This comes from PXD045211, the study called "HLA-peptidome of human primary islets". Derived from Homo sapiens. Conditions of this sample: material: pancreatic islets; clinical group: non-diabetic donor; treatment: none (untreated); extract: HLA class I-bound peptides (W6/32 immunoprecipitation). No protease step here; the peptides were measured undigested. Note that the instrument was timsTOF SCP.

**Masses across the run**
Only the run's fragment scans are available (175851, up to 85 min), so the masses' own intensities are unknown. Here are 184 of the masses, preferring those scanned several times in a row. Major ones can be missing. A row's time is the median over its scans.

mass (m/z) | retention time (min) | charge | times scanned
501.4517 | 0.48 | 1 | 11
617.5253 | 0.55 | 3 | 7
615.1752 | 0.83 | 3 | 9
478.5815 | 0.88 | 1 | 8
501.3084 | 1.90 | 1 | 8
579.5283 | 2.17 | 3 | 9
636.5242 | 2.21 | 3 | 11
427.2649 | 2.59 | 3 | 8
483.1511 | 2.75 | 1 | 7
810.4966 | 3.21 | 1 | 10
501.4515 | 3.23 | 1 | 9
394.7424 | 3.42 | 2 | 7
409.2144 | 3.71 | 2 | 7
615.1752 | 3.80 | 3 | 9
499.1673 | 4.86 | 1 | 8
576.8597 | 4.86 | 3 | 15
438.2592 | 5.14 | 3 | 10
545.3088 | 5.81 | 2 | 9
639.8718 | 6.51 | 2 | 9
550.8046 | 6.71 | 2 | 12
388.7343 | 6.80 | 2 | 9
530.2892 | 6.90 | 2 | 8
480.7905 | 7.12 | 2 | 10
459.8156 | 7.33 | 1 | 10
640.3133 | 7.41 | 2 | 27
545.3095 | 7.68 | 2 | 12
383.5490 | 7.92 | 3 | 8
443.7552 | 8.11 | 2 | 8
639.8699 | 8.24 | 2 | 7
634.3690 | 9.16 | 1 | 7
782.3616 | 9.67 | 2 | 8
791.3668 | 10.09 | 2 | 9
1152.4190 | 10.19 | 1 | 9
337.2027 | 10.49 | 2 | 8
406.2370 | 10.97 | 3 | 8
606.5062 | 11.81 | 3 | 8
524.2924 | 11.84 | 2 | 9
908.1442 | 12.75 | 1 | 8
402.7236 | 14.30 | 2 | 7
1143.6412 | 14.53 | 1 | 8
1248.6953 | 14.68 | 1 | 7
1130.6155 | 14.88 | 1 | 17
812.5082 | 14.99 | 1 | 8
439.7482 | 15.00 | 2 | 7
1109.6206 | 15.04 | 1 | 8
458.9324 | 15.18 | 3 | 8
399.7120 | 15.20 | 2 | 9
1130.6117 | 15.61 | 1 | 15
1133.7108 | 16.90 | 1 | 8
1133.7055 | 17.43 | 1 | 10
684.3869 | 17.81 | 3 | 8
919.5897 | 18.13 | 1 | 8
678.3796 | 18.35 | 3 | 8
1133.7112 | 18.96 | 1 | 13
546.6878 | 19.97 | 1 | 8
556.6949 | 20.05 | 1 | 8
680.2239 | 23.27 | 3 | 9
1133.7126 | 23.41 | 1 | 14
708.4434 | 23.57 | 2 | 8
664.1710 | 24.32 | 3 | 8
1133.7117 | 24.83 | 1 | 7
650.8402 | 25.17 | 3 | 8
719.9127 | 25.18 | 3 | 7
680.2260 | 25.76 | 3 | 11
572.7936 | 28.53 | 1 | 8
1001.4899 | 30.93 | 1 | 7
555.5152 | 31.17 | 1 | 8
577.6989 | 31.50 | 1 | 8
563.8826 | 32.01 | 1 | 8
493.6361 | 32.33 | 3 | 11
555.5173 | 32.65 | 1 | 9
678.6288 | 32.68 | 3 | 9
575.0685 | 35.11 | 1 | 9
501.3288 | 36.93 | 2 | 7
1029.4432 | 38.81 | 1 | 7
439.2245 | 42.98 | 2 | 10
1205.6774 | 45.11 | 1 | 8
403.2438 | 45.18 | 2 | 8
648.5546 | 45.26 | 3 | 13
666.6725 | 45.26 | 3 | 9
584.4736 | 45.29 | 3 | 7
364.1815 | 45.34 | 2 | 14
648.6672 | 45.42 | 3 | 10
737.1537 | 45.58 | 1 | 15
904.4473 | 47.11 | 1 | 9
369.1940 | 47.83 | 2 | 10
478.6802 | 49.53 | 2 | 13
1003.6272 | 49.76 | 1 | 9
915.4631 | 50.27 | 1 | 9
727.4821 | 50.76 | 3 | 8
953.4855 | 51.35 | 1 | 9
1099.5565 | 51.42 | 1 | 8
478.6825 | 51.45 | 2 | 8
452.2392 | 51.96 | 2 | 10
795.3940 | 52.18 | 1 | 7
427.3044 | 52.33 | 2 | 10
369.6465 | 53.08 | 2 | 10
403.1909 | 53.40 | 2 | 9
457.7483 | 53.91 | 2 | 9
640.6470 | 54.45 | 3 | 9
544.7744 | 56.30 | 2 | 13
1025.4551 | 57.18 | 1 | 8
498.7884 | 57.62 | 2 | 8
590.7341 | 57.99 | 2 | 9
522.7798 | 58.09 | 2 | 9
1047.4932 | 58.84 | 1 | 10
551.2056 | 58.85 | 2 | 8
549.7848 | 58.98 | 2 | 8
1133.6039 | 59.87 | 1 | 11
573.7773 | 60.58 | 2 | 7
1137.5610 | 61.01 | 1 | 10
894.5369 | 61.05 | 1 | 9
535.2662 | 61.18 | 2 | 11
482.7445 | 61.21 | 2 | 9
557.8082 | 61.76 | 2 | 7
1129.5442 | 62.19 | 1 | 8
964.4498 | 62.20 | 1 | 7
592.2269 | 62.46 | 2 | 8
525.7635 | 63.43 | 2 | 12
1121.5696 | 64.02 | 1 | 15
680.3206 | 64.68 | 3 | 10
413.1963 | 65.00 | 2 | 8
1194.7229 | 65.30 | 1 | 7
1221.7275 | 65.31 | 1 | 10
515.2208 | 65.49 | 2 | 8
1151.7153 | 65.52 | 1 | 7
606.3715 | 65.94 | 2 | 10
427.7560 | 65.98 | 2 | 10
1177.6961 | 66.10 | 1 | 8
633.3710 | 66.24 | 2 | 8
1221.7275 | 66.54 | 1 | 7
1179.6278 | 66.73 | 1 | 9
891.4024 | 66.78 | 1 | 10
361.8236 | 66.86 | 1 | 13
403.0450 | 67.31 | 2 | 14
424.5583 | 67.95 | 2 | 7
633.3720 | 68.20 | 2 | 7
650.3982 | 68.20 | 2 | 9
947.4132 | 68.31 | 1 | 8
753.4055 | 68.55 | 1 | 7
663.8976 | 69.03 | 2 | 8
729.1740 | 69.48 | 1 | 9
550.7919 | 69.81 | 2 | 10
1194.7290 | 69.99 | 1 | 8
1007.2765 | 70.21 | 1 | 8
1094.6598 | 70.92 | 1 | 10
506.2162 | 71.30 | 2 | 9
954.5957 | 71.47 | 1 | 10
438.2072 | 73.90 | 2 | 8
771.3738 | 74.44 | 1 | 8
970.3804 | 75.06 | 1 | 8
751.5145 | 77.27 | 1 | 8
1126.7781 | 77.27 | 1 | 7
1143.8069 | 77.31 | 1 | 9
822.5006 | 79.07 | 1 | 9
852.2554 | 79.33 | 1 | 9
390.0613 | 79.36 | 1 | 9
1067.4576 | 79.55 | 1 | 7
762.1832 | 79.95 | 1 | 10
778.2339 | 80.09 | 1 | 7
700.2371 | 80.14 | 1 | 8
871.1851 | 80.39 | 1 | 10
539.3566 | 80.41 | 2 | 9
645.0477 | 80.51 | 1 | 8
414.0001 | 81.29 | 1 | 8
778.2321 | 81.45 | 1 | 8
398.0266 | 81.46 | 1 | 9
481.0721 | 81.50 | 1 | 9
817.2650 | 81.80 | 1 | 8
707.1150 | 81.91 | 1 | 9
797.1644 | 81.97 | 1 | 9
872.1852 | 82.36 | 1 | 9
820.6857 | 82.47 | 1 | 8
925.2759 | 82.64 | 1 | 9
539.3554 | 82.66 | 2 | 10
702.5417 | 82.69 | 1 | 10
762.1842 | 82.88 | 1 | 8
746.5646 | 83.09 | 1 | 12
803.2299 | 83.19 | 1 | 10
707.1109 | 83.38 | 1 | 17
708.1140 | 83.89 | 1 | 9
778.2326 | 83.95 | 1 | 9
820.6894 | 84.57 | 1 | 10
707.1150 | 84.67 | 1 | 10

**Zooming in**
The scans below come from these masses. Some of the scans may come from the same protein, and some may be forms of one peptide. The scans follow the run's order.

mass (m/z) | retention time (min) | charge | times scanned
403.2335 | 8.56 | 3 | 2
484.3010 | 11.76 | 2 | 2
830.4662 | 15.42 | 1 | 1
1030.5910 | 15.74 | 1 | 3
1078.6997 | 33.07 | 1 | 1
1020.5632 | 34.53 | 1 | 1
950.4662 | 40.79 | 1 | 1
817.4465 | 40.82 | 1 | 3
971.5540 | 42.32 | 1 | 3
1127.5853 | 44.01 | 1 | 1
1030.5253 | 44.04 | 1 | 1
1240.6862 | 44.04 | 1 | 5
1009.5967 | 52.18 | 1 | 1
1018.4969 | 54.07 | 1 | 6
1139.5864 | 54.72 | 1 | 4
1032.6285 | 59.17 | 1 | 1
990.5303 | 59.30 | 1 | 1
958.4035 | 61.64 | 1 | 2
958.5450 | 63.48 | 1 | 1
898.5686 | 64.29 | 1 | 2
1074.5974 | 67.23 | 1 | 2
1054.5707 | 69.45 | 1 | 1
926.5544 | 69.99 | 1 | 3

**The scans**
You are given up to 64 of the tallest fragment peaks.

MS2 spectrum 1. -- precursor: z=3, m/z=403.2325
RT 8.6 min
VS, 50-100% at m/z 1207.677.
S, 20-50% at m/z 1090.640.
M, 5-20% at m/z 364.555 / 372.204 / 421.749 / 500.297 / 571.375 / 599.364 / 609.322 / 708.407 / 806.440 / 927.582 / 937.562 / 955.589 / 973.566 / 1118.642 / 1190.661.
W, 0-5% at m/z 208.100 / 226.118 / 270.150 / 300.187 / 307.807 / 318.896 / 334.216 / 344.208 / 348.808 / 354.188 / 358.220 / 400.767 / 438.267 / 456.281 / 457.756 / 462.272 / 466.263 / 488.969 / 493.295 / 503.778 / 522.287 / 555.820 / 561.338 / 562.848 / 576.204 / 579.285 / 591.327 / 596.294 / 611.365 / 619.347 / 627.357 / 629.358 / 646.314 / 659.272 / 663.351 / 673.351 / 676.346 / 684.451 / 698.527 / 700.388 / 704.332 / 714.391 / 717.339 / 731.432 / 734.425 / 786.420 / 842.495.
Rank 1: RQSKVDKLYA 0.99
Annotated peaks: 300.187 = b5++; 344.208 = a3+; 354.188 = b3-H2O+; 372.204 = b3+; 421.749 = b7++; 456.281 = int. VDKL; 462.272 = y8++; 500.297 = b4+; 571.375 = a5+; 591.327 = y5-H2O+; 599.364 = b5+; 609.322 = y5+; 708.407 = y6+; 714.391 = b6+; 842.495 = b7+; 927.582 = a8+; 937.562 = b8-H2O+; 955.589 = b8+; 1090.640 = a9+; 1118.642 = b9+; 1207.677 = precursor+

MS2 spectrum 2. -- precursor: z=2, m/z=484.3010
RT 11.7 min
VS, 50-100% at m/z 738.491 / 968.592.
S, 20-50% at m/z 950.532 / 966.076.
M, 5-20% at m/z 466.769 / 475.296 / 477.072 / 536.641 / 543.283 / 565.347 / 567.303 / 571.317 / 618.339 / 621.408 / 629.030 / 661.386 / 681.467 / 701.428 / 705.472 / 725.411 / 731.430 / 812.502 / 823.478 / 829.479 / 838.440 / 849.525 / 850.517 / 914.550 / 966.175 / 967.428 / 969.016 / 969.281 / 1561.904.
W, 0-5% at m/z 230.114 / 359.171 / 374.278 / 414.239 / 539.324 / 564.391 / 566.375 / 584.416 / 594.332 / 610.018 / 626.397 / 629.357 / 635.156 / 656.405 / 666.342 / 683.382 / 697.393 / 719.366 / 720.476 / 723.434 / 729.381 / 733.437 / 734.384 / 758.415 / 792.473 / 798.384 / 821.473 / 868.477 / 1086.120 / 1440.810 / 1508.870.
Rank 1: TQGPPLKKV 0.99
Annotated peaks: 230.114 = b2+; 374.278 = y3+; 475.296 = precursor-H2O++; 584.416 = y5+; 594.332 = b6+; 681.467 = y6+; 738.491 = y7+; 849.525 = y8-NH3+; 850.517 = b8+

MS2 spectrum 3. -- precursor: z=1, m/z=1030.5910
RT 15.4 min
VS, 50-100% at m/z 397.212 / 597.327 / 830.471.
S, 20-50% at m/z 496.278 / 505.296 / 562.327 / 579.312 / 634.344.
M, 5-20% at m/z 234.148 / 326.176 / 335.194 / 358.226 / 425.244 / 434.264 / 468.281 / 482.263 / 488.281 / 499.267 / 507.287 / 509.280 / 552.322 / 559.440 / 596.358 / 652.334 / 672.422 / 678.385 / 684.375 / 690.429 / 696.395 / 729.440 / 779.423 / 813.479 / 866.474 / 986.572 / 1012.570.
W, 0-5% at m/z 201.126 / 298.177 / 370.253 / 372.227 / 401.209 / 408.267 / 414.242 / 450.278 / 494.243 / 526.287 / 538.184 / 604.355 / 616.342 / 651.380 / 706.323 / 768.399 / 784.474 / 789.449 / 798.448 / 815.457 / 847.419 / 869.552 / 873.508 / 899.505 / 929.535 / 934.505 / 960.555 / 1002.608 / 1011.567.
Rank 1: TVPVEAVTSK 0.99
Annotated peaks: 201.126 = b2+; 234.148 = y2+; 298.177 = b3+; 326.176 = int. PVE; 335.194 = y3+; 397.212 = int. PVEA; 401.209 = int. EAVT; 425.244 = int. VPVE; 434.264 = y4+; 488.281 = y5-NH3+; 496.278 = int. PVEAV; 505.296 = y5+; 526.287 = b5+; 579.312 = b6-H2O+; 597.327 = b6+; 616.342 = y6-H2O+; 634.344 = y6+; 678.385 = b7-H2O+; 696.395 = b7+; 779.423 = b8-H2O+; 830.471 = y8+; 866.474 = b9-H2O+; 929.535 = y9+; 1012.570 = precursor-H2O+

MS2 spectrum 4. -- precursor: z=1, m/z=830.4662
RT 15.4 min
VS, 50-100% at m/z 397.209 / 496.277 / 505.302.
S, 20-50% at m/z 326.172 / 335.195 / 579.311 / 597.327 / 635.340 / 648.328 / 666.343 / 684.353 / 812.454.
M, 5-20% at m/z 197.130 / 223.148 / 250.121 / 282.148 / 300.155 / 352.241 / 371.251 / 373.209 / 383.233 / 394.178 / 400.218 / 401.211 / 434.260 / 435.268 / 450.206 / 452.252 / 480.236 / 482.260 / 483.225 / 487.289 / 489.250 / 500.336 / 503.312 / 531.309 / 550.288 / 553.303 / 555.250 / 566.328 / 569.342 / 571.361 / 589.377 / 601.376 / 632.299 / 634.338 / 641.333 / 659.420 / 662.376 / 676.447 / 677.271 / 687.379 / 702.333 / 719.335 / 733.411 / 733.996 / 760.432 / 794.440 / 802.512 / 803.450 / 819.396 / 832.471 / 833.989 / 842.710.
Relative to scan 3, this peptide measures about 200.12 Da lighter. The peaks in common include that scan's y3+, y4+, y5+ and y6+. Moved by the same mass: scan 3's b6+ to 397.209 (b4+ here), b7+ to 496.277 (b5+ here).
Rank 1: PVEAVTSK 0.99
Annotated peaks: 197.130 = b2+; 282.148 = int. VEA-H2O; 300.155 = int. VEA; 326.172 = b3+; 335.195 = y3+; 397.209 = b4+; 434.260 = y4+; 487.289 = y5-H2O+; 496.277 = b5+; 505.302 = y5+; 579.311 = b6-H2O+; 597.327 = b6+; 634.338 = y6+; 666.343 = b7-H2O+; 684.353 = b7+; 733.411 = y7+; 812.454 = precursor-H2O+

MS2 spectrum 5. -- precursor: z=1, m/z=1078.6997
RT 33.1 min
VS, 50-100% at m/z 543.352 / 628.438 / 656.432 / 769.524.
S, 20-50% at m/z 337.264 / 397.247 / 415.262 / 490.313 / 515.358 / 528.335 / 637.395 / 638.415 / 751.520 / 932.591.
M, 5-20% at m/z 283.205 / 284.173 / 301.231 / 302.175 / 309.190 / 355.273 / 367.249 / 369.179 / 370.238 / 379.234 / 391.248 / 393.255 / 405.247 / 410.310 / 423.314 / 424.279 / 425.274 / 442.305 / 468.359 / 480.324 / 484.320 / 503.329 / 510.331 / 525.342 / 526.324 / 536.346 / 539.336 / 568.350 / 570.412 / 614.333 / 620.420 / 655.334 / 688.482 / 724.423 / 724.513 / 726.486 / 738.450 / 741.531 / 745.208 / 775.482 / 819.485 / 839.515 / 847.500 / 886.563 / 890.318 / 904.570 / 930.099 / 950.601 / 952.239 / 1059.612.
Rank 1: KLISTLIYK 0.99
Annotated peaks: 302.175 = int. IST; 355.273 = b3+; 405.247 = y3-H2O+; 415.262 = int. LIST; 425.274 = b4-NH3+; 442.305 = b4+; 515.358 = a5+; 525.342 = b5-H2O+; 526.324 = b5-NH3+; 536.346 = y4+; 543.352 = b5+; 628.438 = a6+; 637.395 = y5+; 656.432 = b6+; 724.423 = y6+; 741.531 = a7+; 751.520 = b7-H2O+; 769.524 = b7+; 932.591 = b8+; 950.601 = y8+

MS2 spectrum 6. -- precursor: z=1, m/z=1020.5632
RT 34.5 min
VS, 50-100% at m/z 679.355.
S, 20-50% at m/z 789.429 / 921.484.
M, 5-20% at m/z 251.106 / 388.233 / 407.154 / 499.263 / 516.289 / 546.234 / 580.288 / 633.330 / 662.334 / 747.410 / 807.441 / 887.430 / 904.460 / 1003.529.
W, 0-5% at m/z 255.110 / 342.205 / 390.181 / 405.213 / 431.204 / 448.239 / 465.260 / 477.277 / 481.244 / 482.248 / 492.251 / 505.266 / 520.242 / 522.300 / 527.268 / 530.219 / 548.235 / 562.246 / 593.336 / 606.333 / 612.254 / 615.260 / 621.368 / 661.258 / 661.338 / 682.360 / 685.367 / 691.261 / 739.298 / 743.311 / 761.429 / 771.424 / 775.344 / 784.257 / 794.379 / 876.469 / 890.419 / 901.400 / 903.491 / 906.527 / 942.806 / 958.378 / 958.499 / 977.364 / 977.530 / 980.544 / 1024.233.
Rank 1: LIDYQRNV 0.99
Annotated peaks: 342.205 = b3+; 388.233 = y3+; 407.154 = int. DYQ; 448.239 = int. YQR; 477.277 = a4+; 499.263 = y4-NH3+; 505.266 = b4+; 516.289 = y4+; 520.242 = int. IDYQ; 633.330 = b5+; 662.334 = y5-NH3+; 679.355 = y5+; 761.429 = a6+; 771.424 = b6-H2O+; 789.429 = b6+; 794.379 = y6+; 890.419 = y7-NH3+; 903.491 = b7+; 1003.529 = precursor-NH3+

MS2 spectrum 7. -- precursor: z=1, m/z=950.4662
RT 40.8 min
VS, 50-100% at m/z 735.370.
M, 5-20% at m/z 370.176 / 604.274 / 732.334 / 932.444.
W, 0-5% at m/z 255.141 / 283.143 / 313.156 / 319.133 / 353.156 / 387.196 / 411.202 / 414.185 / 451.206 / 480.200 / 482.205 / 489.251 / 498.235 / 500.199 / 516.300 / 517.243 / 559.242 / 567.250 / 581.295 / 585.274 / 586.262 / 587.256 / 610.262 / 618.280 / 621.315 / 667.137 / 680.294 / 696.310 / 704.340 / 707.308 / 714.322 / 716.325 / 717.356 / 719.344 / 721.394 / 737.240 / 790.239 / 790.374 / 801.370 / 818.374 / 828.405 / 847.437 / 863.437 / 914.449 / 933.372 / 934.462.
Rank 1: SQPGQSFSI 0.99
Annotated peaks: 283.143 = int. QPG; 313.156 = b3+; 353.156 = b4-NH3+; 370.176 = b4+; 411.202 = int. QPGQ; 498.235 = b5+; 517.243 = int. PGQSF; 567.250 = b6-H2O+; 581.295 = y5+; 585.274 = b6+; 604.274 = int. PGQSFS; 621.315 = y6-NH3+; 704.340 = a7+; 714.322 = b7-H2O+; 717.356 = y7-H2O+; 732.334 = b7+; 735.370 = y7+; 801.370 = b8-H2O+; 863.437 = y8+; 932.444 = precursor-H2O+

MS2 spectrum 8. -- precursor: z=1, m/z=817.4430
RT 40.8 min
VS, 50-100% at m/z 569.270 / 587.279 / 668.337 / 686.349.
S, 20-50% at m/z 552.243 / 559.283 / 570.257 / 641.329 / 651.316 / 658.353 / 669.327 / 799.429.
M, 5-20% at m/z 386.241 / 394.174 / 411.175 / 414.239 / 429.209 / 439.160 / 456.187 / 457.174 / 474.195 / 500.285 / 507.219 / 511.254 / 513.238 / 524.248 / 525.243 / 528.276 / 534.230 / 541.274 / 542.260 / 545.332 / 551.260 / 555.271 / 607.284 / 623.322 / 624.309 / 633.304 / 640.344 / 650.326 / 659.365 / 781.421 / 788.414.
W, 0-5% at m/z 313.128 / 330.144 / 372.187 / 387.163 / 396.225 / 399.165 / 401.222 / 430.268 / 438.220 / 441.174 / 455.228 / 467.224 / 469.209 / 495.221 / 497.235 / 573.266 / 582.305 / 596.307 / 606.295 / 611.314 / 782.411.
Rank 1: GTNGGSLVL 0.99
Annotated peaks: 330.144 = b4+; 387.163 = b5+; 456.187 = b6-H2O+; 474.195 = b6+; 545.332 = y6+; 559.283 = a7+; 569.270 = b7-H2O+; 570.257 = b7-NH3+; 587.279 = b7+; 658.353 = a8+; 659.365 = a8+ M+1; 668.337 = b8-H2O+; 669.327 = b8-NH3+; 686.349 = b8+; 799.429 = precursor-H2O+

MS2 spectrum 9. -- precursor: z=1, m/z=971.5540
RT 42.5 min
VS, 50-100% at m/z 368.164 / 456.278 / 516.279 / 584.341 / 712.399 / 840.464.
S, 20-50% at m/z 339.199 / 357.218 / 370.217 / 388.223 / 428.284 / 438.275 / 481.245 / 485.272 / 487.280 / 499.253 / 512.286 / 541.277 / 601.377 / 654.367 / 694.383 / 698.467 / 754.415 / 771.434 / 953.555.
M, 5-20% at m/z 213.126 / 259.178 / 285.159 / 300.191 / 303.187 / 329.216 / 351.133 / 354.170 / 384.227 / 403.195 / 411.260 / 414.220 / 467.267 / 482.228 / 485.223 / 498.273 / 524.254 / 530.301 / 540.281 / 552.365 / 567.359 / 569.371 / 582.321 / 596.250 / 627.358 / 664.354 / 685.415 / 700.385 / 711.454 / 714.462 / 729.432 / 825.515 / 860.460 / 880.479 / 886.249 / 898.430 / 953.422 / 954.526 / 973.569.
Rank 1: SLVGVQQQL 0.99
Annotated peaks: 285.159 = int. GVQ; 300.191 = b3+; 329.216 = a4+; 339.199 = b4-H2O+; 357.218 = b4+; 384.227 = int. VGVQ; 388.223 = y3+; 428.284 = a5+; 438.275 = b5-H2O+; 456.278 = b5+; 498.273 = y4-H2O+; 499.253 = y4-NH3+; 516.279 = y4+; 584.341 = b6+; 694.383 = b7-H2O+; 712.399 = b7+; 754.415 = y7-NH3+; 771.434 = y7+; 840.464 = b8+; 953.555 = precursor-H2O+; 954.526 = precursor-NH3+

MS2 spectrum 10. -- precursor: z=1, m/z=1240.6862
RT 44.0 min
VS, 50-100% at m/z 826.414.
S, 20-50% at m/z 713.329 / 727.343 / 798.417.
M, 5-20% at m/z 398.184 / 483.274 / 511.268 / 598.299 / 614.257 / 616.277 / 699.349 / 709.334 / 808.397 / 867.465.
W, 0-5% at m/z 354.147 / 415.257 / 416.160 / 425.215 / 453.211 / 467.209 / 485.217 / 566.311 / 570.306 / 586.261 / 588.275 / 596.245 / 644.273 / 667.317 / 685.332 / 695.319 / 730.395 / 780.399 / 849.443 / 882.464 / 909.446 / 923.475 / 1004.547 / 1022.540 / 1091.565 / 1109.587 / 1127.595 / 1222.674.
Rank 1: IPYHSEVPVSL 0.90
Annotated peaks: 354.147 = int. HSE; 398.184 = int. PYH; 415.257 = y4+; 453.211 = int. HSEV; 483.274 = a4+; 485.217 = int. PYHS; 511.268 = b4+; 570.306 = a5+; 598.299 = b5+; 614.257 = int. PYHSE; 699.349 = a6+; 709.334 = b6-H2O+; 713.329 = int. PYHSEV; 727.343 = b6+; 730.395 = y7+; 798.417 = a7+; 808.397 = b7-H2O+; 826.414 = b7+; 849.443 = y8-H2O+; 867.465 = y8+; 923.475 = b8+; 1004.547 = b9-H2O+; 1022.540 = b9+; 1091.565 = b10-H2O+; 1109.587 = b10+; 1127.595 = y10+; 1222.674 = precursor-H2O+

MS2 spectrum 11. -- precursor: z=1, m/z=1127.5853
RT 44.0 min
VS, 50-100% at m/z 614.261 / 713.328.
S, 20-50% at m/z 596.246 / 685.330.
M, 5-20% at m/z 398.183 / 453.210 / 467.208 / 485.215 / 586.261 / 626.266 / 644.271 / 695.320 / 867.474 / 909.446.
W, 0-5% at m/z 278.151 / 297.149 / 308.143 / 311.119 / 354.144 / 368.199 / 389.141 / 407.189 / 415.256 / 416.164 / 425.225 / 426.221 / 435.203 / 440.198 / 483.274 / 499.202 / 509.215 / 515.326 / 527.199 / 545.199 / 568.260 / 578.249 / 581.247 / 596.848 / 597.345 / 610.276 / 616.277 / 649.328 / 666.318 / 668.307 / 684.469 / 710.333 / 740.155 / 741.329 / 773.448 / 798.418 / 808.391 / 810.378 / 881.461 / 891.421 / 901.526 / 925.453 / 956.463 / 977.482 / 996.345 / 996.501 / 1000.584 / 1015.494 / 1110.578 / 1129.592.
Against scan 10, this peptide measures about 113.10 Da lighter. Recurring here: that scan's y4+. Moved by the same mass: that scan's b7+ to 713.328 (b6+ here), b8+ to 810.378 (b7+ here), b9+ to 909.446 (b8+ here).
Rank 1: PYHSEVPVSL 0.99
Annotated peaks: 354.144 = int. HSE; 398.183 = b3+; 415.256 = y4+; 453.210 = int. HSEV; 485.215 = b4+; 586.261 = a5+; 596.246 = b5-H2O+; 614.261 = b5+; 685.330 = a6+; 695.320 = b6-H2O+; 713.328 = b6+; 810.378 = b7+; 881.461 = a8+; 909.446 = b8+

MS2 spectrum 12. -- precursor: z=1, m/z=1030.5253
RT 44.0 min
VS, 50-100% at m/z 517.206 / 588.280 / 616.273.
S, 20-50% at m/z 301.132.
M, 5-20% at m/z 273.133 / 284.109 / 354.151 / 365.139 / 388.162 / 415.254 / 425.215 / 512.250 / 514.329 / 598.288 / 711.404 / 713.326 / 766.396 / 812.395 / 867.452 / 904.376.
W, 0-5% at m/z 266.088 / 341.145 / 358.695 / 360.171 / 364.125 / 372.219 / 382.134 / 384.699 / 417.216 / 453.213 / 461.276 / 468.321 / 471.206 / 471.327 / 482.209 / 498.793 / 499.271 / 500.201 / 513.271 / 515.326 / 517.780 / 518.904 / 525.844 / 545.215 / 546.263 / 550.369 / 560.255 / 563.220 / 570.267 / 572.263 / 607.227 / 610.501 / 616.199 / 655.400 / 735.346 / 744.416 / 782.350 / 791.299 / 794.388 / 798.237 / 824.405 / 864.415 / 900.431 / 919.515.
Relative to scan 11, the neutral mass is about 97.06 Da lighter. The peaks in common include scan 11's y4+. Moved by the same mass: scan 11's b3+ to 301.132 (b2+ here), b4+ to 388.162 (b3+ here), b5+ to 517.206 (b4+ here), b6+ to 616.273 (b5+ here), b7+ to 713.326 (b6+ here).
Rank 1: YHSEVPVSL 0.99
Annotated peaks: 273.133 = a2+; 301.132 = b2+; 360.171 = a3+; 388.162 = b3+; 415.254 = y4+; 453.213 = int. HSEV; 514.329 = y5+; 515.326 = y5+ M+1; 517.206 = b4+; 588.280 = a5+; 616.273 = b5+; 713.326 = b6+; 794.388 = b7-H2O+; 812.395 = b7+; 867.452 = y8+

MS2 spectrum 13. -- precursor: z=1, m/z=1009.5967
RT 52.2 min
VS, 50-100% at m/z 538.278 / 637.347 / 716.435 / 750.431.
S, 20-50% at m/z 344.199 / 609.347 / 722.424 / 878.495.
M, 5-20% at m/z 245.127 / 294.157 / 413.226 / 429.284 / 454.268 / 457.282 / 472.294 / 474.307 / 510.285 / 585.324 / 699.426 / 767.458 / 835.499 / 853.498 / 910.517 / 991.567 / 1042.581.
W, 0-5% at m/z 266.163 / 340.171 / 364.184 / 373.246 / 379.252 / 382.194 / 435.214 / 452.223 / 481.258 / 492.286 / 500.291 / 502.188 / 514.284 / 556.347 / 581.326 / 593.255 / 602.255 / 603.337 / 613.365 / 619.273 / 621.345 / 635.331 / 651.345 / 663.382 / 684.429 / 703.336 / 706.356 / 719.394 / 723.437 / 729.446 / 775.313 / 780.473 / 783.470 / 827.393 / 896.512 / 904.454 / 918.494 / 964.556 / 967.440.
Rank 1: VGHPFVIQL 0.99
Annotated peaks: 245.127 = int. PF; 266.163 = a3+; 294.157 = b3+; 344.199 = int. PFV; 373.246 = y3+; 382.194 = int. HPF; 457.282 = int. PFVI; 481.258 = int. HPFV; 510.285 = a5+; 538.278 = b5+; 609.347 = a6+; 637.347 = b6+; 716.435 = y6+; 750.431 = b7+; 853.498 = y7+; 878.495 = b8+; 910.517 = y8+; 991.567 = precursor-H2O+

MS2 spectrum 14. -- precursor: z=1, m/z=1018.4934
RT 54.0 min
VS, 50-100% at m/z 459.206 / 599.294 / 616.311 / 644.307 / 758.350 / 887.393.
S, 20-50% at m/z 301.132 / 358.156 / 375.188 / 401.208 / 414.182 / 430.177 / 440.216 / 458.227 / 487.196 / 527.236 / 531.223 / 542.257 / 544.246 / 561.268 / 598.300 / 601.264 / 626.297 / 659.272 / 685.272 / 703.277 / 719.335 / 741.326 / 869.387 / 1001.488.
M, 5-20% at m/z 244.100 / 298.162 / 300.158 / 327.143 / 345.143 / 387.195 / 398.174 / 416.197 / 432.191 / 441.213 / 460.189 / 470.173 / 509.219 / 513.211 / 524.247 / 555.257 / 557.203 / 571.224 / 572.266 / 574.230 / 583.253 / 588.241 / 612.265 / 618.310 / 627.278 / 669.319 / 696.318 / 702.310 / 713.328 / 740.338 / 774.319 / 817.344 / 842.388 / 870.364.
Rank 1: ALDTGWNEL 0.99
Annotated peaks: 300.158 = b3+; 301.132 = int. WN; 358.156 = int. GWN; 375.188 = y3+; 387.195 = int. LDTG; 401.208 = b4+; 430.177 = int. WNE; 440.216 = b5-H2O+; 441.213 = b5-H2O+ M+1; 458.227 = b5+; 459.206 = int. TGWN; 460.189 = int. DTGW; 487.196 = int. GWNE; 544.246 = y4-NH3+; 561.268 = y4+; 601.264 = y5-NH3+; 616.311 = a6+; 626.297 = b6-H2O+; 644.307 = b6+; 702.310 = y6-NH3+; 719.335 = y6+; 740.338 = b7-H2O+; 741.326 = b7-NH3+; 758.350 = b7+; 817.344 = y7-NH3+; 869.387 = b8-H2O+; 870.364 = b8-NH3+; 887.393 = b8+

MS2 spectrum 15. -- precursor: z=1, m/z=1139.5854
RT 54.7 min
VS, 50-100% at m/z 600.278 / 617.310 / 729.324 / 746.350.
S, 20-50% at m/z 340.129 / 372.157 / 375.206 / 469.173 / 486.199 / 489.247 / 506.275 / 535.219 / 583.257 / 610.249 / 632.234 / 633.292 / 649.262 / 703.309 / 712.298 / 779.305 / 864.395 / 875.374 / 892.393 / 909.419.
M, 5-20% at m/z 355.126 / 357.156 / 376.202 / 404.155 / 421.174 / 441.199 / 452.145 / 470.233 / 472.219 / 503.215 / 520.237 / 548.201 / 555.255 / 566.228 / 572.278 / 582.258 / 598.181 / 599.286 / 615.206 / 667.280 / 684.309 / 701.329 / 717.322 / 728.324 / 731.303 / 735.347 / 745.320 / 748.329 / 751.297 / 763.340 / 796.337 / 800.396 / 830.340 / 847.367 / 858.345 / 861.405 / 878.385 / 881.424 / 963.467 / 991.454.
Rank 1: FLNNQEYVL 0.99
Annotated peaks: 357.156 = int. NNQ; 372.157 = int. NQE; 375.206 = b3+; 421.174 = int. QEY; 470.233 = int. LNNQ; 472.219 = b4-NH3+; 486.199 = int. NNQE; 489.247 = b4+; 520.237 = int. QEYV; 535.219 = int. NQEY; 600.278 = b5-NH3+; 617.310 = b5+; 729.324 = b6-NH3+; 746.350 = b6+; 881.424 = a7+; 892.393 = b7-NH3+; 909.419 = b7+; 991.454 = b8-NH3+

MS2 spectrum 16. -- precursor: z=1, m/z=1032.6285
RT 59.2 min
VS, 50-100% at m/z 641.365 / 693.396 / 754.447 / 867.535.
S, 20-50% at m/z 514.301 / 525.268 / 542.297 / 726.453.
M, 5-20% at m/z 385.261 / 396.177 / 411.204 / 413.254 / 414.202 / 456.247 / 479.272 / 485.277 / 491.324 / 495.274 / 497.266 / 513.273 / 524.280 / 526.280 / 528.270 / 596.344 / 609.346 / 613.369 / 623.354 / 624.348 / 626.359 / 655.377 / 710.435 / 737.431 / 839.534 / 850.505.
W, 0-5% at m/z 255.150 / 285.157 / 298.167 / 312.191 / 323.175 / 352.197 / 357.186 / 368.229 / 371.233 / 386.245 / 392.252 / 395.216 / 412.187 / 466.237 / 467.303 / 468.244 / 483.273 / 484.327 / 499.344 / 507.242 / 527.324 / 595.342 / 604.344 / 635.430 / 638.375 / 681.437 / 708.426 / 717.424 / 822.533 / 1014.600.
Rank 1: KGNLEVLLF 0.99
Annotated peaks: 285.157 = int. GNL; 385.261 = a4+; 392.252 = y3+; 413.254 = b4+; 414.202 = int. GNLE; 456.247 = int. NLEV; 491.324 = y4+; 514.301 = a5+; 524.280 = b5-H2O+; 525.268 = b5-NH3+; 526.280 = b5-NH3+ M+1; 542.297 = b5+; 613.369 = a6+; 623.354 = b6-H2O+; 624.348 = b6-NH3+; 641.365 = b6+; 726.453 = a7+; 737.431 = b7-NH3+; 754.447 = b7+; 839.534 = a8+; 850.505 = b8-NH3+; 867.535 = b8+; 1014.600 = precursor-H2O+

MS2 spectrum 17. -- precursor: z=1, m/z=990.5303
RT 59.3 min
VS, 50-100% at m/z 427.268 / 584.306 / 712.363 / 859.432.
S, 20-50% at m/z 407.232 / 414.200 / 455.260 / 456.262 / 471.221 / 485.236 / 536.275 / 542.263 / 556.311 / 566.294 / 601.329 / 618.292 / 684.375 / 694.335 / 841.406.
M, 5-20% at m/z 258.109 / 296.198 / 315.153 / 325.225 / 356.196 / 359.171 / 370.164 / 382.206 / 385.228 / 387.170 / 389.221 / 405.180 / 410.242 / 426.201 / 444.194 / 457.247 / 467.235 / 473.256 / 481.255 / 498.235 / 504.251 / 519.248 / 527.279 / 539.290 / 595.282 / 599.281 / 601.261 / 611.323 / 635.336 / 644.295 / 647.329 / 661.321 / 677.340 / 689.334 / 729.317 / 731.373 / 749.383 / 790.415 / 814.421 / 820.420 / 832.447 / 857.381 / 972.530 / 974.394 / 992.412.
Rank 1: GLAGGVEQFI 0.99
Annotated peaks: 258.109 = int. EQ; 356.196 = b5+; 387.170 = int. EQF-H2O; 389.221 = y3-H2O+; 405.180 = int. EQF; 407.232 = y3+; 414.200 = int. GVEQ; 427.268 = a6+; 455.260 = b6+; 504.251 = int. VEQF; 536.275 = y4+; 556.311 = a7+; 566.294 = b7-H2O+; 584.306 = b7+; 635.336 = y5+; 684.375 = a8+; 712.363 = b8+; 731.373 = y7-H2O+; 749.383 = y7+; 820.420 = y8+; 841.406 = b9-H2O+; 859.432 = b9+; 972.530 = precursor-H2O+

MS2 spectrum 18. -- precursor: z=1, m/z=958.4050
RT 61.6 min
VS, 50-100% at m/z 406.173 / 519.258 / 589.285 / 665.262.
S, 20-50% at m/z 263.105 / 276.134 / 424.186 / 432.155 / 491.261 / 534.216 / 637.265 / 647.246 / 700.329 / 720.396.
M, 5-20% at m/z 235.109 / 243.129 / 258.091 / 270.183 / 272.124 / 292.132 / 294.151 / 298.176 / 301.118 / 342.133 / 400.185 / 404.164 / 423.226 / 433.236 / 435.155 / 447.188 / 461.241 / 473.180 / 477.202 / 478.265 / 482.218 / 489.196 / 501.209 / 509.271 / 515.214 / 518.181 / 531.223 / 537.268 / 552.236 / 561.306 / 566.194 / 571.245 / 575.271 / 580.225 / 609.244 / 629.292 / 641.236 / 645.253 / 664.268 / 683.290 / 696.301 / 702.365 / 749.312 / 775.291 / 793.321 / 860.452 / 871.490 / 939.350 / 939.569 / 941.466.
Rank 1: DFVDGMQF 0.90
Annotated peaks: 235.109 = a2+; 263.105 = b2+; 272.124 = int. VDG; 276.134 = y2-H2O+; 294.151 = y2+; 432.155 = int. DGMQ; 477.202 = b4+; 482.218 = y4+; 534.216 = b5+; 580.225 = y5-NH3+; 637.265 = a6+; 647.246 = b6-H2O+; 665.262 = b6+; 696.301 = y6+; 775.291 = b7-H2O+; 793.321 = b7+

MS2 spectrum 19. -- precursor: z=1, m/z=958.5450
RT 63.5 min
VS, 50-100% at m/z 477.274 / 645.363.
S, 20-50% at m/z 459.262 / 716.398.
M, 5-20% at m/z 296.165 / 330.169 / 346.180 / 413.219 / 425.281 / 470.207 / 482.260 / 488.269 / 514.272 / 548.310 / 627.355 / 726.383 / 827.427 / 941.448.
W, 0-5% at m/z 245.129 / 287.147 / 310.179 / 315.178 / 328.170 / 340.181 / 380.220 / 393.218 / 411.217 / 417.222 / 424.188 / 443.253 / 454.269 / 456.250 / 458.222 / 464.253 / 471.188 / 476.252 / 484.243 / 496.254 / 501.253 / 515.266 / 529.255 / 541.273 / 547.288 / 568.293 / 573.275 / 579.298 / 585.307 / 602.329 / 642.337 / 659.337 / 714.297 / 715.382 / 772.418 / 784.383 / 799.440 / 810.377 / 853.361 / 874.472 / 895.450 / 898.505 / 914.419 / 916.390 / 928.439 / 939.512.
Rank 1: ELAPAPFTL 0.99
Annotated peaks: 245.129 = int. PF; 328.170 = int. PFT-H2O; 346.180 = int. PFT; 380.220 = y3+; 393.218 = b4-H2O+; 411.217 = b4+; 413.219 = int. PAPF; 454.269 = a5+; 459.262 = y4-H2O+; 464.253 = b5-H2O+; 477.274 = y4+; 482.260 = b5+; 514.272 = int. PAPFT; 548.310 = y5+; 627.355 = y6-H2O+; 645.363 = y6+; 716.398 = y7+; 726.383 = b7+; 799.440 = a8+; 827.427 = b8+

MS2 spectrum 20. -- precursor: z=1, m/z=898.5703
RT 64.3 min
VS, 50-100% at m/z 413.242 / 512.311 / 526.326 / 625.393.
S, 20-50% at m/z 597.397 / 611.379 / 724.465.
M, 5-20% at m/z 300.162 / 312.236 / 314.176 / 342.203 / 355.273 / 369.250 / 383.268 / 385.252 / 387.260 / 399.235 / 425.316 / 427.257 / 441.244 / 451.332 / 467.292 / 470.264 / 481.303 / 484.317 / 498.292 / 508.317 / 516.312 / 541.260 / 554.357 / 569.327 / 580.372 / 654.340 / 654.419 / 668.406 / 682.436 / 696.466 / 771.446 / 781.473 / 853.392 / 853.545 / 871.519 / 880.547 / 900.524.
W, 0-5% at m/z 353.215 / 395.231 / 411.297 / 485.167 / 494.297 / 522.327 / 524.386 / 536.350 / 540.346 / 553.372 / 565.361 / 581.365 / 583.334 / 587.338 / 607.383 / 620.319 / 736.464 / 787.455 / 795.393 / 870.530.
Rank 1: VLVAELVGV 0.99
Annotated peaks: 300.162 = int. VAE; 312.236 = b3+; 314.176 = int. AEL; 342.203 = int. ELV; 355.273 = a4+; 369.250 = y4-H2O+; 383.268 = b4+; 387.260 = y4+; 413.242 = int. LVAE; 484.317 = a5+; 494.297 = b5-H2O+; 498.292 = y5-H2O+; 512.311 = b5+; 516.312 = y5+; 569.327 = y6-H2O+; 587.338 = y6+; 597.397 = a6+; 607.383 = b6-H2O+; 625.393 = b6+; 668.406 = y7-H2O+; 696.466 = a7+; 724.465 = b7+; 781.473 = b8+; 880.547 = precursor-H2O+

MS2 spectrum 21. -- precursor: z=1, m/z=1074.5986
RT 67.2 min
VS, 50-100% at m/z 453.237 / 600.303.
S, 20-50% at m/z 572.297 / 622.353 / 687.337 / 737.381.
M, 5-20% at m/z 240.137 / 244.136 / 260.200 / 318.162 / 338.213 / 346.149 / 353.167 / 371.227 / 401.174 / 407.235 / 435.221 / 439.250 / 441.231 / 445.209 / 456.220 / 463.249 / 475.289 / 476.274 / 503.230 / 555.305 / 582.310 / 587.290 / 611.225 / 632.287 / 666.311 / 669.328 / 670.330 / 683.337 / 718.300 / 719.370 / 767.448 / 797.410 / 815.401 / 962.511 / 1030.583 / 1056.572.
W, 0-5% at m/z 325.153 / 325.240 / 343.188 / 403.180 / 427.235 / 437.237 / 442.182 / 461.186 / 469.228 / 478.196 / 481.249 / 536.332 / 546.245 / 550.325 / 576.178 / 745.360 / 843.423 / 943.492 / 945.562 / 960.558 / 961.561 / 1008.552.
Rank 1: [-17.0265]-QLLDFSQKL 0.99
Annotated peaks: 260.200 = y2+; 338.213 = b3+; 435.221 = b4-H2O+; 453.237 = b4+; 475.289 = y4+; 478.196 = int. DFSQ; 582.310 = b5-H2O+; 600.303 = b5+; 622.353 = y5+; 669.328 = b6-H2O+; 670.330 = b6-NH3+; 687.337 = b6+; 719.370 = y6-H2O+; 737.381 = y6+; 815.401 = b7+; 943.492 = b8+; 945.562 = y8-H2O+; 1056.572 = precursor-H2O+

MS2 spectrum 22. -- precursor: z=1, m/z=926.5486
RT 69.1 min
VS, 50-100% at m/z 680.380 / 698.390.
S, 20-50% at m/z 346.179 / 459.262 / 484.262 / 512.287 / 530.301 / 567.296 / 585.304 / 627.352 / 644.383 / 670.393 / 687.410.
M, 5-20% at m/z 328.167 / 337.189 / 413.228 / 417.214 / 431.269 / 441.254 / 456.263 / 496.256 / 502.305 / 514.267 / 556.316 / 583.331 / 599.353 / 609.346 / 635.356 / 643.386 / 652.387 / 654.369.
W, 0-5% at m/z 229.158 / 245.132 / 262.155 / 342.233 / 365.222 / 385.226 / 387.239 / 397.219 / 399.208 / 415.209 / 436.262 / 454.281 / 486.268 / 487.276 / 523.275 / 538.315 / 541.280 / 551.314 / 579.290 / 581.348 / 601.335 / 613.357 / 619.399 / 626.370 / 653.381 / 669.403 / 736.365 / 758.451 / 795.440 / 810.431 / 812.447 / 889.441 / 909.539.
Rank 1: APAPFTLPL 0.99
Annotated peaks: 229.158 = y2+; 328.167 = int. PFT-H2O; 337.189 = b4+; 342.233 = y3+; 346.179 = int. PFT; 417.214 = int. APFT; 456.263 = a5+; 459.262 = int. PFTL; 484.262 = b5+; 514.267 = int. PAPFT; 556.316 = int. PFTLP; 567.296 = b6-H2O+; 585.304 = b6+; 627.352 = int. PAPFTL; 669.403 = y6-H2O+; 670.393 = a7+; 680.380 = b7-H2O+; 687.410 = y6+; 698.390 = b7+; 758.451 = y7+; 795.440 = b8+

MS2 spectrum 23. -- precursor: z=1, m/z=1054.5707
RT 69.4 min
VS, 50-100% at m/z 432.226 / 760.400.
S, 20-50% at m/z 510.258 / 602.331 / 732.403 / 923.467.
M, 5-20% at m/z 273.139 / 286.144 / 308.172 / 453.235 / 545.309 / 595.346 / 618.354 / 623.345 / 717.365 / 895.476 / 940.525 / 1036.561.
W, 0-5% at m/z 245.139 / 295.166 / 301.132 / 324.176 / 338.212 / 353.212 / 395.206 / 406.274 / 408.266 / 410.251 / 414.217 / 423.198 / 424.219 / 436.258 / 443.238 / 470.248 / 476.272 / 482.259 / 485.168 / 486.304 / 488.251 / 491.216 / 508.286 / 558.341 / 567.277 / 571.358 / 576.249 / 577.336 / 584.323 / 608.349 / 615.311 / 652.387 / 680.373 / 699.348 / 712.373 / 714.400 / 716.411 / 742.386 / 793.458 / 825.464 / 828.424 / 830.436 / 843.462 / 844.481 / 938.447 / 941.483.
Rank 1: [-17.0265]-QILDGIHYL 0.99
Annotated peaks: 273.139 = int. HY-CO; 286.144 = int. LDG; 295.166 = y2+; 301.132 = int. HY; 308.172 = int. GIH; 338.212 = b3+; 414.217 = y3-H2O+; 423.198 = int. DGIH; 432.226 = y3+; 453.235 = b4+; 482.259 = a5+; 510.258 = b5+; 545.309 = y4+; 595.346 = a6+; 602.331 = y5+; 623.345 = b6+; 699.348 = y6-H2O+; 717.365 = y6+; 732.403 = a7+; 742.386 = b7-H2O+; 760.400 = b7+; 830.436 = y7+; 895.476 = a8+; 923.467 = b8+; 1036.561 = precursor-H2O+

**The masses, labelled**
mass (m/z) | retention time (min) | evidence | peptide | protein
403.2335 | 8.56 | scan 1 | RQSKVDKLYA | SPTBN1
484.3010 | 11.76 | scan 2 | TQGPPLKKV | CDK8
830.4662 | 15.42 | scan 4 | PVEAVTSK | CTTN
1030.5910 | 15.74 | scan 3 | TVPVEAVTSK | CTTN
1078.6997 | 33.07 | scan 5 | KLISTLIYK | XPO1
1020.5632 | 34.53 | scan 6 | LIDYQRNV | XPO1
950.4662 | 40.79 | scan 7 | SQPGQSFSI | CTSE
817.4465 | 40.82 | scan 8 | GTNGGSLVL | BACE2
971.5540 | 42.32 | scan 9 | SLVGVQQQL | SPTBN1
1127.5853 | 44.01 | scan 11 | PYHSEVPVSL | SPTBN1
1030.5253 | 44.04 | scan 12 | YHSEVPVSL | SPTBN1
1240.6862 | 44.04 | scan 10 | IPYHSEVPVSL | SPTBN1
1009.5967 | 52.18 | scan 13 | VGHPFVIQL | XPO1
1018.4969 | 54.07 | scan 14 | ALDTGWNEL | SPTBN1
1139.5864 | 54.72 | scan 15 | FLNNQEYVL | SPTBN1
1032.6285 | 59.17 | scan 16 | KGNLEVLLF | SPTBN1 (or a close relative)
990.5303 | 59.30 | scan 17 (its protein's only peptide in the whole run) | GLAGGVEQFI | CD9 (rests on one peptide)
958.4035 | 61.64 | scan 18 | DFVDGMQF | CTSE
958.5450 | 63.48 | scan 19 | ELAPAPFTL | BACE2
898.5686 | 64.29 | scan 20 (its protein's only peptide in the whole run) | VLVAELVGV | CEBPZOS (rests on one peptide)
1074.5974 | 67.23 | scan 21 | [-17.0265]-QLLDFSQKL | XPO1
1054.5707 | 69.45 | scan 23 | [-17.0265]-QILDGIHYL | CDK8 (or a close relative)
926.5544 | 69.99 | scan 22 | APAPFTLPL | BACE2

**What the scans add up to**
- Scans 1, 9, 10, 11, 12, 14, 15 and 16: 8 peptides of Spectrin beta chain, non-erythrocytic 1 (SPTBN1, Q01082). These scans cover residues 333-341, 359-367, 1146-1154, 1184-1192, 1672-1681 and 2247-2257 of its 2364 residues. 1 of the peptides could also come from a close relative.
- Scans 2 and 23: 2 peptides of Cyclin-dependent kinase 8 (CDK8, P49336). These scans cover residues 134-142 and 396-404 of its 464 residues. 1 of the peptides could also come from a close relative.
- Scans 3 and 4: 2 peptides of Src substrate cortactin (CTTN, Q14247). These scans cover residues 337-346 of its 550 residues.
- Scans 5, 6, 13 and 21: 4 peptides of Exportin-1 (XPO1, O14980). These scans cover residues 15-23, 245-253, 702-710 and 785-792 of its 1071 residues.
- Scans 7 and 18: 2 peptides of Cathepsin E (CTSE, P14091). These scans cover residues 129-137 and 343-350 of its 396 residues.
- Scans 8, 19 and 22: 3 peptides of Beta-secretase 2 (BACE2, Q9Y5Z0). These scans cover residues 23-33 and 243-251 of its 518 residues.